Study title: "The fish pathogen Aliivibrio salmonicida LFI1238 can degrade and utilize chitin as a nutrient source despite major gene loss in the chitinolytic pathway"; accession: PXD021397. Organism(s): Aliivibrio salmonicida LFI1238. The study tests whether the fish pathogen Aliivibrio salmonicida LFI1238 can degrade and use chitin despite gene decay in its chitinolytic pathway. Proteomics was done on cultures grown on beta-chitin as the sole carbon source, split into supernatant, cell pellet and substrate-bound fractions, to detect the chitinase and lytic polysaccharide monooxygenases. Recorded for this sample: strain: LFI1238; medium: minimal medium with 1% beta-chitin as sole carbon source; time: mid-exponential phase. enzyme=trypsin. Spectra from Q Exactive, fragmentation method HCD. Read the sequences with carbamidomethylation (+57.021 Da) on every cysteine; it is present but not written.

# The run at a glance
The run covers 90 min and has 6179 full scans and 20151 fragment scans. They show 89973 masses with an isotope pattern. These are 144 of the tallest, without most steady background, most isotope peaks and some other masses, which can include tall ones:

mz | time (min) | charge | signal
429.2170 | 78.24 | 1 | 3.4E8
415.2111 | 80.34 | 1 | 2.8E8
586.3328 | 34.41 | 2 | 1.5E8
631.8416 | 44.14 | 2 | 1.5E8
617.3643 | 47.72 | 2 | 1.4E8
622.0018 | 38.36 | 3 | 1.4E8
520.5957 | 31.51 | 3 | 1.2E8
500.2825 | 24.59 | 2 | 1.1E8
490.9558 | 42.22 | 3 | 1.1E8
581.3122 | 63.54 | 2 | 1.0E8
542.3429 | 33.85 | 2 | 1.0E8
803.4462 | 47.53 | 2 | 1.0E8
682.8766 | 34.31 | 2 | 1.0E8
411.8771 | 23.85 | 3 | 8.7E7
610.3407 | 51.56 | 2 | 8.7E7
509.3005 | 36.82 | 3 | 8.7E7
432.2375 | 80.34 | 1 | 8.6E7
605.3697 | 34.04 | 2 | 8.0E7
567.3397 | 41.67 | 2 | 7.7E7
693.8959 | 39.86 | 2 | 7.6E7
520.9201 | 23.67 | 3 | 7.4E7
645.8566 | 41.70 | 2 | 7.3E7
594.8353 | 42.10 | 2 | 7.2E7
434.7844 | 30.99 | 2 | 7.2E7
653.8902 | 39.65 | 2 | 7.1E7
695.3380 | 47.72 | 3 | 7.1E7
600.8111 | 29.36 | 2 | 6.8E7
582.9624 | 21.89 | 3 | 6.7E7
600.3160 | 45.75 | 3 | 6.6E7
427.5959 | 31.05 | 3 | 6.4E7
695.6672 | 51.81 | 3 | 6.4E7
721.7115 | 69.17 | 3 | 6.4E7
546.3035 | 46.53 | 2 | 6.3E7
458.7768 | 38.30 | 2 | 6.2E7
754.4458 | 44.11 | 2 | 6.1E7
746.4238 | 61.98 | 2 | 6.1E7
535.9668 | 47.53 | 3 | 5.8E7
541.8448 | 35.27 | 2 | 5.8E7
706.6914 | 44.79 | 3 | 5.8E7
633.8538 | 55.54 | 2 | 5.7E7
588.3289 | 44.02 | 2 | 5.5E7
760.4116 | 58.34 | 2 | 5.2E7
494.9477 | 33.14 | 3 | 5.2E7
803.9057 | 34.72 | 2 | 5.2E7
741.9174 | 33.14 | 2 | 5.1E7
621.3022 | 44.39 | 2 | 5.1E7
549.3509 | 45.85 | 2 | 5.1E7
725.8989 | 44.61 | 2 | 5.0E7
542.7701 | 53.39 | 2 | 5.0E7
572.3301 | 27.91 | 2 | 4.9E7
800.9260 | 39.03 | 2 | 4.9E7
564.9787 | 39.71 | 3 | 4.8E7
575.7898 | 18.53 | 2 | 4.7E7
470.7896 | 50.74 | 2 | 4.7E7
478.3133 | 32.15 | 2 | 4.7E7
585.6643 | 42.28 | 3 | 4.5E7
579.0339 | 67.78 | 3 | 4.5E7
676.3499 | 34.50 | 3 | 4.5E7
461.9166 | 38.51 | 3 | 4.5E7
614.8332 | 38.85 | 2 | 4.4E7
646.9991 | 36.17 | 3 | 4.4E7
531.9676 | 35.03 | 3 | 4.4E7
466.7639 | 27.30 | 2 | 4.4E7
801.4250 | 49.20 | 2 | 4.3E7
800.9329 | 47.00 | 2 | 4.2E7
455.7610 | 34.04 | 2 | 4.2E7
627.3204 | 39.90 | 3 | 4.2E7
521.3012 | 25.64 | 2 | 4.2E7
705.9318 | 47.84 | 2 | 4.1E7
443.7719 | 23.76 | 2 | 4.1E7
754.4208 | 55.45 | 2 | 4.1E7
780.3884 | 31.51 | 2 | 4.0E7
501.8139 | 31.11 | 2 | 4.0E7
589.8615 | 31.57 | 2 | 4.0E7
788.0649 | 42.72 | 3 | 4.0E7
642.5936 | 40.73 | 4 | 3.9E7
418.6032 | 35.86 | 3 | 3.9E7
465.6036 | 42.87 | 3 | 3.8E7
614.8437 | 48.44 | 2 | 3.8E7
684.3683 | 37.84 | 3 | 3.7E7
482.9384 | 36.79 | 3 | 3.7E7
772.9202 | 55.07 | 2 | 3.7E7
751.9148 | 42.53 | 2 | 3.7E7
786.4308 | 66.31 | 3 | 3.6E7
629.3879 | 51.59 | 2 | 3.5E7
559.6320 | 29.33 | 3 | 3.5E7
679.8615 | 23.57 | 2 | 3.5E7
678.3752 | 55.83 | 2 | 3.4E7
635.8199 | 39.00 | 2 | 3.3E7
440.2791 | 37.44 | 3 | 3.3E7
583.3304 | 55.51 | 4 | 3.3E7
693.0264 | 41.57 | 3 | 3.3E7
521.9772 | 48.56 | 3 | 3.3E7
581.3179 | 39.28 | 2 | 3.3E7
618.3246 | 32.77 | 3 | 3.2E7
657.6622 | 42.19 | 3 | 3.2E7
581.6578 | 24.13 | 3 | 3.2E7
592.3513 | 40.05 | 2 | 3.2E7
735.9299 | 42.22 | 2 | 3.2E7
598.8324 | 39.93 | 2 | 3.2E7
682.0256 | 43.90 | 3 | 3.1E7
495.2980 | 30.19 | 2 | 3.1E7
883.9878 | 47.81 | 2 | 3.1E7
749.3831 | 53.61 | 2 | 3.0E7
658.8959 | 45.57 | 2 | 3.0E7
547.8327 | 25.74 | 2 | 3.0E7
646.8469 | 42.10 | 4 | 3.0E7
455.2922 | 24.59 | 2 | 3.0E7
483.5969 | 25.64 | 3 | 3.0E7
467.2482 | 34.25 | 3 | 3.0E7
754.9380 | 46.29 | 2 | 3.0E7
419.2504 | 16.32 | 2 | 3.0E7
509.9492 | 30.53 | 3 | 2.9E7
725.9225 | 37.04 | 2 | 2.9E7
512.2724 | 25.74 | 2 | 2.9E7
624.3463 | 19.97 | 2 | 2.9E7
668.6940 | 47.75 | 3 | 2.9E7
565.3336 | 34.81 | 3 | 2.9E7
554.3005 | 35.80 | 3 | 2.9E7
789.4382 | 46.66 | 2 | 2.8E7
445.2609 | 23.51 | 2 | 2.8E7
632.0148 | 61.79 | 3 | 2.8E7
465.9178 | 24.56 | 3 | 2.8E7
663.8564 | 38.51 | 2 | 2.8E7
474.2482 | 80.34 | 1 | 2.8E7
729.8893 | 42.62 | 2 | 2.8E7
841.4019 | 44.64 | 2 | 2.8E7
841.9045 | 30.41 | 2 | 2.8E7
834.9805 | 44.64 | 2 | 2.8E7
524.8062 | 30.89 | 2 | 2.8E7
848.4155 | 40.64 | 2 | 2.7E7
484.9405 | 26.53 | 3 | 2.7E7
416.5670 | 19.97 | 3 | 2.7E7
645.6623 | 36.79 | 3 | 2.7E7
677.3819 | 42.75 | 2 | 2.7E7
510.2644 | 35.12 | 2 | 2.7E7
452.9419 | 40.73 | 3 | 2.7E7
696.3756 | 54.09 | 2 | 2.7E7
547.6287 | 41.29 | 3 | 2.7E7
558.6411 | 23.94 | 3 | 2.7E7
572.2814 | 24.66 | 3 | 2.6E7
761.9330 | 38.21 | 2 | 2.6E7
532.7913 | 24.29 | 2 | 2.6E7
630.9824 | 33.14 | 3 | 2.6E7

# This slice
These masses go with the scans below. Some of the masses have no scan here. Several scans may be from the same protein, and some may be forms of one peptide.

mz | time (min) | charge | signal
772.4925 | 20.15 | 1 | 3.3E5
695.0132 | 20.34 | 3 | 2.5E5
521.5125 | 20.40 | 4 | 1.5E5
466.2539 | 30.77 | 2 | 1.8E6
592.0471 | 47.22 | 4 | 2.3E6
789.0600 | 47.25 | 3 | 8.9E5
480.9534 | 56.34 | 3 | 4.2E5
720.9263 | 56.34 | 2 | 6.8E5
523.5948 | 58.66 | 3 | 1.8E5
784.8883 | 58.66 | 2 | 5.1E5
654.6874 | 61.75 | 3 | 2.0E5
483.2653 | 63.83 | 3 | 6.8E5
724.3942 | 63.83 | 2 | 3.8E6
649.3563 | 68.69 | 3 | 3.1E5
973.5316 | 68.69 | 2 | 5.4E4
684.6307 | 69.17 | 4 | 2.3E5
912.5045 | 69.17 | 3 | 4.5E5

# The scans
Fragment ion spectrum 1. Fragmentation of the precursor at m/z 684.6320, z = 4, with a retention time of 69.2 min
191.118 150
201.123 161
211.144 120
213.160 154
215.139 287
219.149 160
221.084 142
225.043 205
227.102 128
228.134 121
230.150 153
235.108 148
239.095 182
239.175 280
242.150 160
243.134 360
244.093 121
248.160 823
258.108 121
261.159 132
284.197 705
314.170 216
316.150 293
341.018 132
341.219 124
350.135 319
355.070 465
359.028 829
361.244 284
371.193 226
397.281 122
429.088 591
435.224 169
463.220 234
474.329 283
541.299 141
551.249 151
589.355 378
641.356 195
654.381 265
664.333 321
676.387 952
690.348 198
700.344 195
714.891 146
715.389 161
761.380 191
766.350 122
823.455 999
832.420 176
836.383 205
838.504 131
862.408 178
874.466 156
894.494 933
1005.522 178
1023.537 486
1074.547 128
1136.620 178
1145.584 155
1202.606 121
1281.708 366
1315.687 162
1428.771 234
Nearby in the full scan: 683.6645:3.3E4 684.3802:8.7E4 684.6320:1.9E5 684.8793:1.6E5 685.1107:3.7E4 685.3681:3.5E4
Sequence: LAVLGAELAADKEFVALEAFSDLITK picked at isotope +1 (99%)
From: ATP-dependent RNA helicase DeaD (deaD, B6ER63)
Peaks accounted for:
ion	m/z
y_7+	823.455
y_6+	676.387
y_8+	894.494
y_2+	248.160
b_3+	284.197
y_9+	1023.537
y_5+	589.355
b_13+	1281.708
int(EL)	243.134
int(FSD)	350.135
int(SDL)	316.150
int(IT)	215.139
y_3+	361.244
y_4+	474.329
b_7+	654.381
int(FSDL)	463.220
b_14+	1428.771
int(LGAE)	371.193
int(AEL)	314.170
b_13++	641.356
y_9-H2O+	1005.522
y_10+	1136.620
b_14++ iso1	715.389
int(LGA)	242.150
y_25+++	874.466
int(VL)	213.160
y_2-H2O+	230.150
int(FS)	235.108
b_14++	714.891
b_9+	838.504
int(AVLG)	341.219
b_4+	397.281
int(GAE)	258.108

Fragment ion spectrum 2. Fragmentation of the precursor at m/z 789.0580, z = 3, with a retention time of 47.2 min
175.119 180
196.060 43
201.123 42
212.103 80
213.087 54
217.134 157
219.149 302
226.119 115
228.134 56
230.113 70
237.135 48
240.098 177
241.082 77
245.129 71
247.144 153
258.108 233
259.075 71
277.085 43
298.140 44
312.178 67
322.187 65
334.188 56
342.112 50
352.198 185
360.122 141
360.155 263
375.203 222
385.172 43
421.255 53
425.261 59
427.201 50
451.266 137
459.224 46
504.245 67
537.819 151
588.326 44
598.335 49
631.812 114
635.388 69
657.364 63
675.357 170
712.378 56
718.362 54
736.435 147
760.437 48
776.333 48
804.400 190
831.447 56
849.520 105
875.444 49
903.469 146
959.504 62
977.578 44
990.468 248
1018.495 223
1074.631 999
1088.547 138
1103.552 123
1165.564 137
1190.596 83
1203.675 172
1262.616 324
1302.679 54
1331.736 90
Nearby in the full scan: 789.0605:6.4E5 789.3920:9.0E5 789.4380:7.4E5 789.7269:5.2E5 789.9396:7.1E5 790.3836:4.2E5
Sequence: ITHVFNYDIPFDVESYIHR (99%)
From: ATP-dependent RNA helicase DeaD (deaD, B6ER63)
Peaks accounted for:
ion	m/z
y_10+	1262.616
int(PFD)	360.155
b_8+	990.468
y_8+	1018.495
y_6+	804.400
b_3+	352.198
y_1+	175.119
y_5+	675.357
b_4-H2O++	217.134
y_7+	903.469
y_9+	1165.564
b_4+	451.266
b_9+	1103.552
y_10++	631.812
y_2+	312.178
y_3+	425.261
b_6+	712.378
b_3-H2O+	334.188
b_7+	875.444
b_5+	598.335
int(PFDV)	459.224
y_4+	588.326
Another precursor seems to contribute: FVQEPQLTTLVFR [z=2] - b_2+ 247.144, y_2+ 322.187, b_3+ 375.203, y_3+ 421.255, b_4+ 504.245, y_5+ 635.388, y_6+ 736.435, y_7+ 849.520, y_8+ 977.578, y_9+ 1074.631, y_10+ 1203.675, y_11+ 1331.736

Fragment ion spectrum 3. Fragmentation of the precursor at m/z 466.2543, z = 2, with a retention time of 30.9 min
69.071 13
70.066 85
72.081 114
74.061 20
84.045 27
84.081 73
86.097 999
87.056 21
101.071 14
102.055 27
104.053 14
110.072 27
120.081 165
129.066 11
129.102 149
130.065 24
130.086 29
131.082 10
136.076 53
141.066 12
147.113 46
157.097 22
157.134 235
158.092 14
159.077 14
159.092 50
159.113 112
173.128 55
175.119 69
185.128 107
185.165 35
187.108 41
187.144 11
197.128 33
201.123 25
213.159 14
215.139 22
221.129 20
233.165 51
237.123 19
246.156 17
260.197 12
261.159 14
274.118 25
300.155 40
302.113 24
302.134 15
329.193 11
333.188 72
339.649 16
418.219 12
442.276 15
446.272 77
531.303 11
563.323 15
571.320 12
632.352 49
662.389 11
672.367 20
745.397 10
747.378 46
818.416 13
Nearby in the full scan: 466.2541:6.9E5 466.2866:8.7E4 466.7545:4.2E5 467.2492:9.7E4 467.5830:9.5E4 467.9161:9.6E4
Sequence: LADWLSAR (99%)
From: ATP-dependent RNA helicase DeaD (deaD, B6ER63)
Peaks accounted for:
ion	m/z
imm. L/I	86.097
a_2+	157.134
b_2+	185.128
y_4+	446.272
y_3+	333.188
y_1+	175.119
int(LS-CO)	173.128
imm. W	159.092
y_5+	632.352
y_6+	747.378
b_3+	300.155
int(DW-CO)	274.118
int(LS)	201.123
int(DW)	302.113
y_2+	246.156
int(SA)	159.077
y_1-NH3+	158.092
y_7+	818.416
int(SA-H2O)	141.066
int(SA-CO)	131.082

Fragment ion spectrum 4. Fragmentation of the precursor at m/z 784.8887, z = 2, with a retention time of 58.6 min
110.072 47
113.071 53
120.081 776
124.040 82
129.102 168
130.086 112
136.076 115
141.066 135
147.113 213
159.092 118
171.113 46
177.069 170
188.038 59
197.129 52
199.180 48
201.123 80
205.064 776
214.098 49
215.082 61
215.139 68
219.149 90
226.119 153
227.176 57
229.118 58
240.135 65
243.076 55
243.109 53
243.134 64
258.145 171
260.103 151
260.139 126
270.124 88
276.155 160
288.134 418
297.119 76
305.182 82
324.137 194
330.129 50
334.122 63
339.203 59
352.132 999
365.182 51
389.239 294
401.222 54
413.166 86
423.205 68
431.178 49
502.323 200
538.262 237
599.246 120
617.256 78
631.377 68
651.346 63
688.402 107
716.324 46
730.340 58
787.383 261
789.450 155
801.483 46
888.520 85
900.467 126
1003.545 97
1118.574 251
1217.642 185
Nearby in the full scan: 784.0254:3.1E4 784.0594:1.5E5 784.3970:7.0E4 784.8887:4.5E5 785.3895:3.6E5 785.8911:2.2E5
Sequence: M(ox)GFVDDVTWILEK (99%)
From: ATP-dependent RNA helicase DeaD (deaD, B6ER63)
Peaks accounted for:
ion	m/z
b_3+	352.132
imm. F	120.081
b_2+	205.064
b_3-CH4SO+	288.134
y_3+	389.239
y_9+	1118.574
y_1+	147.113
y_4+	502.323
a_3+	324.137
y_10+	1217.642
y_2-H2O+	258.145
a_2+	177.069
y_1-H2O+	129.102
y_2+	276.155
y_6+	789.450
b_2-CH4SO+	141.066
imm. W	159.092
y_1-NH3+	130.086
y_5+	688.402
y_8+	1003.545
y_7+	888.520
int(VT)	201.123
b_6-CH4SO+	617.256
int(LE-CO)	215.139
int(LE)	243.134
b_3-H2O+	334.122
int(IL)	227.176
int(VDD)	330.129
int(DDVT)	431.178
int(IL-CO)	199.180
b_7-CH4SO+	716.324

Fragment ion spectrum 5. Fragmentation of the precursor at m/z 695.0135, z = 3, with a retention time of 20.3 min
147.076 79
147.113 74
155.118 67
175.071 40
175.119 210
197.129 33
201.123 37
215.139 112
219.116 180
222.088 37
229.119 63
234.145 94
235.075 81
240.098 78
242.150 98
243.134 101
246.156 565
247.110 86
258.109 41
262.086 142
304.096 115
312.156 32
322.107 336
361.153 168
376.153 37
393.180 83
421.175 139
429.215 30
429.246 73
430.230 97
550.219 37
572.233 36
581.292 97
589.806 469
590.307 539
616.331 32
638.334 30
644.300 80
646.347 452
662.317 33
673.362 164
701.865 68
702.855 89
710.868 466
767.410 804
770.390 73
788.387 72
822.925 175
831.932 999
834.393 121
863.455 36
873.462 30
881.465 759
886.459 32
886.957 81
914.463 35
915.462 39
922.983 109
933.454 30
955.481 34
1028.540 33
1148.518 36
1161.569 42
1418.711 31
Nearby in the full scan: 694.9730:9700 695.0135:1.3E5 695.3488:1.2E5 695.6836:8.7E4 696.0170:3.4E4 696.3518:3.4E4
Sequence: SSM(ox)VEIELPHRDQVAEAR (99%)
From: ATP-dependent RNA helicase DeaD (deaD, B6ER63)
Peaks accounted for:
ion	m/z
y_14++	831.932
y_13++	767.410
y_15++	881.465
y_2+	246.156
y_10++ iso1	590.307
y_10++	589.806
y_12++	710.868
y_11++	646.347
b_3+	322.107
y_1+	175.119
int(M(ox)V-CO)	219.116
y_14-H2O++	822.925
y_6+	673.362
b_4+	421.175
b_3-H2O+	304.096
int(EI-CO)	215.139
int(EI)	243.134
y_10-NH3++	581.292
int(M(ox)V)	247.110
a_4+	393.180
int(SM(ox))	235.075
a_2+	147.076
y_7+	788.387
y_12-H2O++	701.865
int(VE)	229.119
y_10-NH3+	1161.569
b_3-CH4SO+	258.109
b_2+	175.071
int(M(ox)VE)	376.153
int(VE-CO)	201.123
b_5+	550.219

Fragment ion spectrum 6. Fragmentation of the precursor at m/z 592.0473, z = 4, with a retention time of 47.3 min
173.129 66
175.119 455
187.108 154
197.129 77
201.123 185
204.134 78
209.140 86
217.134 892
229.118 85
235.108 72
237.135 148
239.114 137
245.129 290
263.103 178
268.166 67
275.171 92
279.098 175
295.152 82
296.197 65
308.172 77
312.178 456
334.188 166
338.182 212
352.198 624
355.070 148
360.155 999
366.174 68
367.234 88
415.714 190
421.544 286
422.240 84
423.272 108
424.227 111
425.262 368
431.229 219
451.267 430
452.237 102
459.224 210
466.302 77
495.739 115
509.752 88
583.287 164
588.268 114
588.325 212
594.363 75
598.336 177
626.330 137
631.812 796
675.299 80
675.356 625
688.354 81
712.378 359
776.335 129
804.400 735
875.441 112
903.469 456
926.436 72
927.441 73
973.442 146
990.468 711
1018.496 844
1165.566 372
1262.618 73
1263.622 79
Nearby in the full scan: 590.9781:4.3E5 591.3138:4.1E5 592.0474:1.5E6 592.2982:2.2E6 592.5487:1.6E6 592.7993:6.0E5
The same neutral mass as scan 2, at another charge and at about the same time. The peaks in common include scan 2's y_4+, y_5+, y_6+, y_7+, y_8+, y_9+, y_10+ and y_10++.
Sequence: ITHVFNYDIPFDVESYIHR (99%)
From: ATP-dependent RNA helicase DeaD (deaD, B6ER63)
Peaks accounted for:
ion	m/z
int(PFD)	360.155
b_4-H2O++	217.134
y_8+	1018.496
y_10++	631.812
y_6+	804.400
b_8+	990.468
y_5+	675.356
b_3+	352.198
y_7+	903.469
y_2+	312.178
y_1+	175.119
b_4+	451.267
y_9+	1165.566
y_3+	425.262
b_6+	712.378
int(PF)	245.129
y_10+++	421.544
y_5++	338.182
y_4+	588.325
int(PFDV)	459.224
int(DI-CO)	201.123
int(FD)	263.103
b_5+	598.336
int(YD)	279.098
b_3-H2O+	334.188
y_9++	583.287
int(HV)	237.135
b_8-NH3+	973.442
int(TH)	239.114
b_8++	495.739
int(PFDVE)	588.268
b_7+	875.441
a_4+	423.272
y_7++	452.237
y_8++	509.752
int(HV-CO)	209.140
int(DI)	229.118
y_2-NH3+	295.152
y_11++	688.354
int(PFDVES)	675.299
y_10+ iso1	1263.622
b_2-H2O+	197.129
y_10+	1262.618
int(FD-CO)	235.108

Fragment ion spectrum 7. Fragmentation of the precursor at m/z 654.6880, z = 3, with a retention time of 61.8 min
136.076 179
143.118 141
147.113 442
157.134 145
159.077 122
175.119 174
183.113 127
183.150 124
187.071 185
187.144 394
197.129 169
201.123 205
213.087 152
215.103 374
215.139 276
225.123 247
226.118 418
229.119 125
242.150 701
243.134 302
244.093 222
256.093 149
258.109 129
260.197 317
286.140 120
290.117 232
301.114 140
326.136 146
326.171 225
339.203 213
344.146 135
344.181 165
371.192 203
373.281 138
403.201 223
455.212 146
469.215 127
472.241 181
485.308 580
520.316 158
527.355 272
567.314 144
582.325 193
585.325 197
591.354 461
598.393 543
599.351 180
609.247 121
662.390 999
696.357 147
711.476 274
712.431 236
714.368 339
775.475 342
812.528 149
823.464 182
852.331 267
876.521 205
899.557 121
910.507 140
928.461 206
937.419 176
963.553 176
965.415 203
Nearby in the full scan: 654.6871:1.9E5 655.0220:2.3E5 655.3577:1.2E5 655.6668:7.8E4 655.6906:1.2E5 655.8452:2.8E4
Sequence: LQETLEVDASTIAAM(ox)LLK (99%)
From: ATP-dependent RNA helicase DeaD (deaD, B6ER63)
Peaks accounted for:
ion	m/z
y_6+	662.390
b_2+	242.150
y_6-CH4SO+	598.393
y_5+	591.354
y_1+	147.113
y_3++	187.144
int(VD)	215.103
y_7+	775.475
b_6+	714.368
y_2+	260.197
int(LE)	243.134
int(TL)	215.139
y_7-CH4SO+	711.476
y_5-CH4SO+	527.355
b_2-NH3+	225.123
int(AAM(ox))	290.117
int(ETL-H2O)	326.171
int(IAAM(ox))	403.201
b_8+	928.461
int(EV-CO)	201.123
y_8+	876.521
b_3+	371.192
b_5+	585.325
int(DA)	187.071
b_4+	472.241
y_9+	963.553
int(TL-H2O)	197.129
int(ETL)	344.181
y_4+	520.316
y_8-CH4SO+	812.528
b_6-H2O+	696.357
int(EVD-H2O)	326.136
b_4-NH3+	455.212
b_5-H2O+	567.314
y_3+	373.281
int(EVD)	344.146
int(QE)	258.109
int(EV)	229.119
int(AS)	159.077
y_9-CH4SO+	899.557
int(VDA)	286.140

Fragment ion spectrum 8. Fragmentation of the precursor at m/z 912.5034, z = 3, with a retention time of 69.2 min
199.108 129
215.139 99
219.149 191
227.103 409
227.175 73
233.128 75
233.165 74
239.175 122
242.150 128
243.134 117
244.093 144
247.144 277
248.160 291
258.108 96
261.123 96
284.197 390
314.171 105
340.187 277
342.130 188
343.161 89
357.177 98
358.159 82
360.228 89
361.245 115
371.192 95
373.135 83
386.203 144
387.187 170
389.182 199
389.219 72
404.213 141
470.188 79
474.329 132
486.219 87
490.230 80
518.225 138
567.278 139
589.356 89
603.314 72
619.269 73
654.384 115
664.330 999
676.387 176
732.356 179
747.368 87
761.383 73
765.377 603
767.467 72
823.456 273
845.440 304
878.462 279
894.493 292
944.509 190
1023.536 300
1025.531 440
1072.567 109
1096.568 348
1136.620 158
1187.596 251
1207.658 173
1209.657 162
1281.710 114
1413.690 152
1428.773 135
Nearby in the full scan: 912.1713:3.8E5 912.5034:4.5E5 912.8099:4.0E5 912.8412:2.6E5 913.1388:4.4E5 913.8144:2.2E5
Sequence: LAVLGAELAADKEFVALEAFSDLITK picked at isotope +1 (99%)
From: ATP-dependent RNA helicase DeaD (deaD, B6ER63)
Peaks accounted for:
ion	m/z
b_3+	284.197
y_9+	1023.536
y_8+	894.493
y_2+	248.160
y_7+	823.456
y_6+	676.387
y_11+	1207.658
y_10+	1136.620
int(AADK)	386.203
b_14+	1428.773
y_4+	474.329
int(LGA)	242.150
y_3+	361.245
b_7+	654.384
b_13+	1281.710
int(AEL)	314.171
int(GAE)	258.108
int(LGAE)	371.192
y_5+	589.356
b_8+	767.467

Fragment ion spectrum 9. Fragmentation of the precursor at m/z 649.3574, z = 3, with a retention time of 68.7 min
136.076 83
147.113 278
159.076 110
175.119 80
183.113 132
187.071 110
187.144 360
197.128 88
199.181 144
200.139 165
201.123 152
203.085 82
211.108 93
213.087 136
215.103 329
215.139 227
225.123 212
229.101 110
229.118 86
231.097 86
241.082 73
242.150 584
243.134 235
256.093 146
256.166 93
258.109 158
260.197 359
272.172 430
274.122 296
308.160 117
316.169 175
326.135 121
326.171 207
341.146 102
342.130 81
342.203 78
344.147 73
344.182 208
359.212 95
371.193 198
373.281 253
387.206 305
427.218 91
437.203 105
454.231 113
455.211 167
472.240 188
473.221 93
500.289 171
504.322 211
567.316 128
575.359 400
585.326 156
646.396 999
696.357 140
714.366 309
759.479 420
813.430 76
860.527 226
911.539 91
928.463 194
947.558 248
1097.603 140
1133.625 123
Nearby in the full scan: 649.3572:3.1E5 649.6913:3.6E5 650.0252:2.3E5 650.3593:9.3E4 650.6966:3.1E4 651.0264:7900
Against scan 7, the neutral mass is about 15.99 Da lighter. Recurring here: that scan's b_4+, b_5+, b_6+, b_8+, y_1+, y_2+, y_3+ and y_3++. Shifted by that mass: that scan's y_4+ to 504.322, y_5+ to 575.359, y_6+ to 646.396, y_7+ to 759.479, y_8+ to 860.527.
Sequence: LQETLEVDASTIAAMLLK (99%)
From: ATP-dependent RNA helicase DeaD (deaD, B6ER63)
Peaks accounted for:
ion	m/z
y_6+	646.396
b_2+	242.150
y_7+	759.479
y_5+	575.359
y_3++	187.144
y_2+	260.197
int(VD)	215.103
b_6+	714.366
int(IAAM)	387.206
int(AAM)	274.122
y_1+	147.113
y_3+	373.281
y_9+	947.558
int(LE)	243.134
int(TL)	215.139
y_8+	860.527
b_2-NH3+	225.123
y_4+	504.322
int(ETL)	344.182
int(ETL-H2O)	326.171
b_3+	371.193
b_8+	928.463
b_4+	472.240
int(AML)	316.169
b_4-NH3+	455.211
int(QE)	258.109
b_5+	585.326
int(EV-CO)	201.123
b_6-H2O+	696.357
int(ET-H2O)	213.087
y_11++	567.316
y_11+	1133.625
int(EVD-H2O)	326.135
b_4-H2O+	454.231
int(AS)	159.076
int(DA)	187.071
int(ETLE)	473.221
int(EV-H2O)	211.108
int(IAA)	256.166
int(TL-H2O)	197.128
int(ET)	231.097
int(EV)	229.118
int(AM)	203.085
int(LEV)	342.203
b_7+	813.430
int(EVD)	344.147

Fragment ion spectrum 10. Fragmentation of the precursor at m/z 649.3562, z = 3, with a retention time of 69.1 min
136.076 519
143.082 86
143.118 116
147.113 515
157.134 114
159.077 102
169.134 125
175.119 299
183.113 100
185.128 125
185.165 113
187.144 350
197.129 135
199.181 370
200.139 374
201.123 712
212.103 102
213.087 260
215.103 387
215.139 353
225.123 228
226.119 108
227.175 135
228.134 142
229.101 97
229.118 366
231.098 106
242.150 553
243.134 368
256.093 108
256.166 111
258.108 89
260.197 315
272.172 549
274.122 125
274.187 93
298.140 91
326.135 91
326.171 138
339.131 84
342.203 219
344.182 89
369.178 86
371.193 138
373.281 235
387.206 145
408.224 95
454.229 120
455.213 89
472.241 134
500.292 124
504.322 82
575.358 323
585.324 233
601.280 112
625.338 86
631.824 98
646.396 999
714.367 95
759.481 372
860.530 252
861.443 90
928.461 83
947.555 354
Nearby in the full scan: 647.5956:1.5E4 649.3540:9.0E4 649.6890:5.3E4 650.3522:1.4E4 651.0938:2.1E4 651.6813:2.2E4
The same precursor as scan 9 and at about the same time. The peaks in common include that scan's y_3+, y_3++, y_4+, y_5+, y_6+, y_7+, y_8+ and y_9+.
Sequence: LQETLEVDASTIAAMLLK (99%)
From: ATP-dependent RNA helicase DeaD (deaD, B6ER63)
Peaks accounted for:
ion	m/z
y_6+	646.396
b_2+	242.150
y_1+	147.113
y_7+	759.481
y_9+	947.555
y_3++	187.144
y_5+	575.358
y_2+	260.197
y_8+	860.530
y_3+	373.281
b_5+	585.324
b_2-NH3+	225.123
int(LEV)	342.203
int(IAAM)	387.206
int(ETL-H2O)	326.171
b_3+	371.193
b_4+	472.241
int(AAM)	274.122
b_4-H2O+	454.229
int(IAA)	256.166
b_6+	714.367
b_4-NH3+	455.213
int(ETL)	344.182
b_8+	928.461
y_4+	504.322

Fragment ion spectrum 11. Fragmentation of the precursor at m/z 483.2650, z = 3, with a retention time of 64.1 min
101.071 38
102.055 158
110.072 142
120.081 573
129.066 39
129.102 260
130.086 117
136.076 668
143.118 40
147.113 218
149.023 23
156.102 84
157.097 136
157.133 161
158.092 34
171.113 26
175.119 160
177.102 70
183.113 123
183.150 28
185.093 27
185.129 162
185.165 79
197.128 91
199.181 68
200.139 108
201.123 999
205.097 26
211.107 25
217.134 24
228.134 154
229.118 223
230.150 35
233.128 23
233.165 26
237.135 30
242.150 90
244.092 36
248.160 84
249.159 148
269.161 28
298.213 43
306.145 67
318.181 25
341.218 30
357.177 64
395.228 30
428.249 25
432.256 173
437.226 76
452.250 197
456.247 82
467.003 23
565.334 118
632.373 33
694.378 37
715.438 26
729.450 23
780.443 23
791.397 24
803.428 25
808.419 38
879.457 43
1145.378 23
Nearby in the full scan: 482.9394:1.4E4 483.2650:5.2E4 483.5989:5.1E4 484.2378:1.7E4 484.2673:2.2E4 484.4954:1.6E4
Sequence: DIVGALANELGFTK (99%)
From: ATP-dependent RNA helicase DeaD (deaD, B6ER63)
Peaks accounted for:
ion	m/z
a_2+	201.123
imm. F	120.081
y_1-H2O+	129.102
b_2+	229.118
y_1+	147.113
y_4+	452.250
int(AL)	185.129
int(AL-CO)	157.133
imm. E	102.055
int(VGA)	228.134
int(VG)	157.097
y_5+	565.334
y_1-NH3+	130.086
int(GAL)	242.150
y_2+	248.160
b_5+	456.247
int(GF-CO)	177.102
int(GFT)	306.145
int(NEL)	357.177
y_8+	879.457
int(LG-CO)	143.118
int(GA)	129.066
int(GA-CO)	101.071
y_7+	808.419
y_6+	694.378
int(NE)	244.092
y_2-H2O+	230.150
y_3+	395.228
int(IVGA)	341.218
int(LG)	171.113
int(GF)	205.097
a_5+	428.249
b_2-H2O+	211.107
int(LGF)	318.181
y_7-NH3+	791.397

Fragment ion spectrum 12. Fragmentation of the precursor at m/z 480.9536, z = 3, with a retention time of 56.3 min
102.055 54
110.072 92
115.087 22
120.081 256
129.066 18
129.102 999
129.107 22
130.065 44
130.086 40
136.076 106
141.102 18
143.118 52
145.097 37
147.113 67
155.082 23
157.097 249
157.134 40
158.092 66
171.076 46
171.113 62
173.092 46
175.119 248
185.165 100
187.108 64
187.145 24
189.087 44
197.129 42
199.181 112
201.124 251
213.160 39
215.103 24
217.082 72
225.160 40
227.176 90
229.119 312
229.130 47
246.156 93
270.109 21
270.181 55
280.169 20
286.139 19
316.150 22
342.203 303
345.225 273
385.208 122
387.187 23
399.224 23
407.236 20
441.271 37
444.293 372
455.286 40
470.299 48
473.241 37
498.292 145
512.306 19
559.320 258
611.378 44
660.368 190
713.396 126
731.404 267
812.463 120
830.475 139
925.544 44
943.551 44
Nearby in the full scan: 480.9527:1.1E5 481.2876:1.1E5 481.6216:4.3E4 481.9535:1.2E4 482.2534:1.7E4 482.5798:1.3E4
Sequence: GVIDILVATDVVAR (99%)
From: ATP-dependent RNA helicase DeaD (deaD, B6ER63)
Peaks accounted for:
ion	m/z
a_2+	129.102
y_4+	444.293
int(ID)	229.119
int(IDI)	342.203
y_3+	345.225
y_7+	731.404
y_5+	559.320
int(ID-CO)	201.124
b_2+	157.097
y_1+	175.119
y_6+	660.368
b_5+	498.292
y_8+	830.475
y_7-H2O+	713.396
b_4+	385.208
y_8-H2O+	812.463
int(IL-CO)	199.181
int(VI-CO)	185.165
y_2+	246.156
int(IL)	227.176
int(TD)	217.082
y_1-NH3+	158.092
int(DV-CO)	187.108
int(VA)	171.113
b_3+	270.181
int(VA-CO)	143.118
a_5+	470.299
y_2-NH3+	229.130
int(AT)	173.092
b_6+	611.378
y_9+	943.551
y_9-H2O+	925.544
int(TD-CO)	189.087
int(IDIL)	455.286
int(VI)	213.160
int(AT-CO)	145.097
int(VIDI)	441.271
int(DV)	215.103
int(VATD)	387.187
int(AT-H2O)	155.082
int(TDV)	316.150

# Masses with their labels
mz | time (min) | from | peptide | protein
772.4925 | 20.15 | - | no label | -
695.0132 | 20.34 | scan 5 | SSM(ox)VEIELPHRDQVAEAR | deaD
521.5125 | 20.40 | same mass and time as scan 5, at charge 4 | SSM(ox)VEIELPHRDQVAEAR | deaD
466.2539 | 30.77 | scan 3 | LADWLSAR | deaD
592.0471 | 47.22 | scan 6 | ITHVFNYDIPFDVESYIHR | deaD
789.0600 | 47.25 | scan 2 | ITHVFNYDIPFDVESYIHR | deaD
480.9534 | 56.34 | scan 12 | GVIDILVATDVVAR | deaD
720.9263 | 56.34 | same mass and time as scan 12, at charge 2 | GVIDILVATDVVAR | deaD
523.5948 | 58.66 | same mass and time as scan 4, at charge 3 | M(ox)GFVDDVTWILEK | deaD
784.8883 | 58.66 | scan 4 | M(ox)GFVDDVTWILEK | deaD
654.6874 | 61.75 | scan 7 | LQETLEVDASTIAAM(ox)LLK | deaD
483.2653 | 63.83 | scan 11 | DIVGALANELGFTK | deaD
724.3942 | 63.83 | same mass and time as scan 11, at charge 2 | DIVGALANELGFTK | deaD
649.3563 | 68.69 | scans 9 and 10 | LQETLEVDASTIAAMLLK | deaD
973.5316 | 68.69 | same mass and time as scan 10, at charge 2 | LQETLEVDASTIAAMLLK | deaD
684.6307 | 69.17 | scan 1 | LAVLGAELAADKEFVALEAFSDLITK picked at isotope +1 | deaD
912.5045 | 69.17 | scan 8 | LAVLGAELAADKEFVALEAFSDLITK picked at isotope +1 | deaD

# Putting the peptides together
- Scans 1, 2, 3, 4, 5, 6, 7, 8, 9, 10, 11 and 12: 8 peptides of ATP-dependent RNA helicase DeaD (deaD, B6ER63). These scans cover residues 164-176, 261-268, 294-307, 314-332, 366-427 and 506-519 of its 641 residues.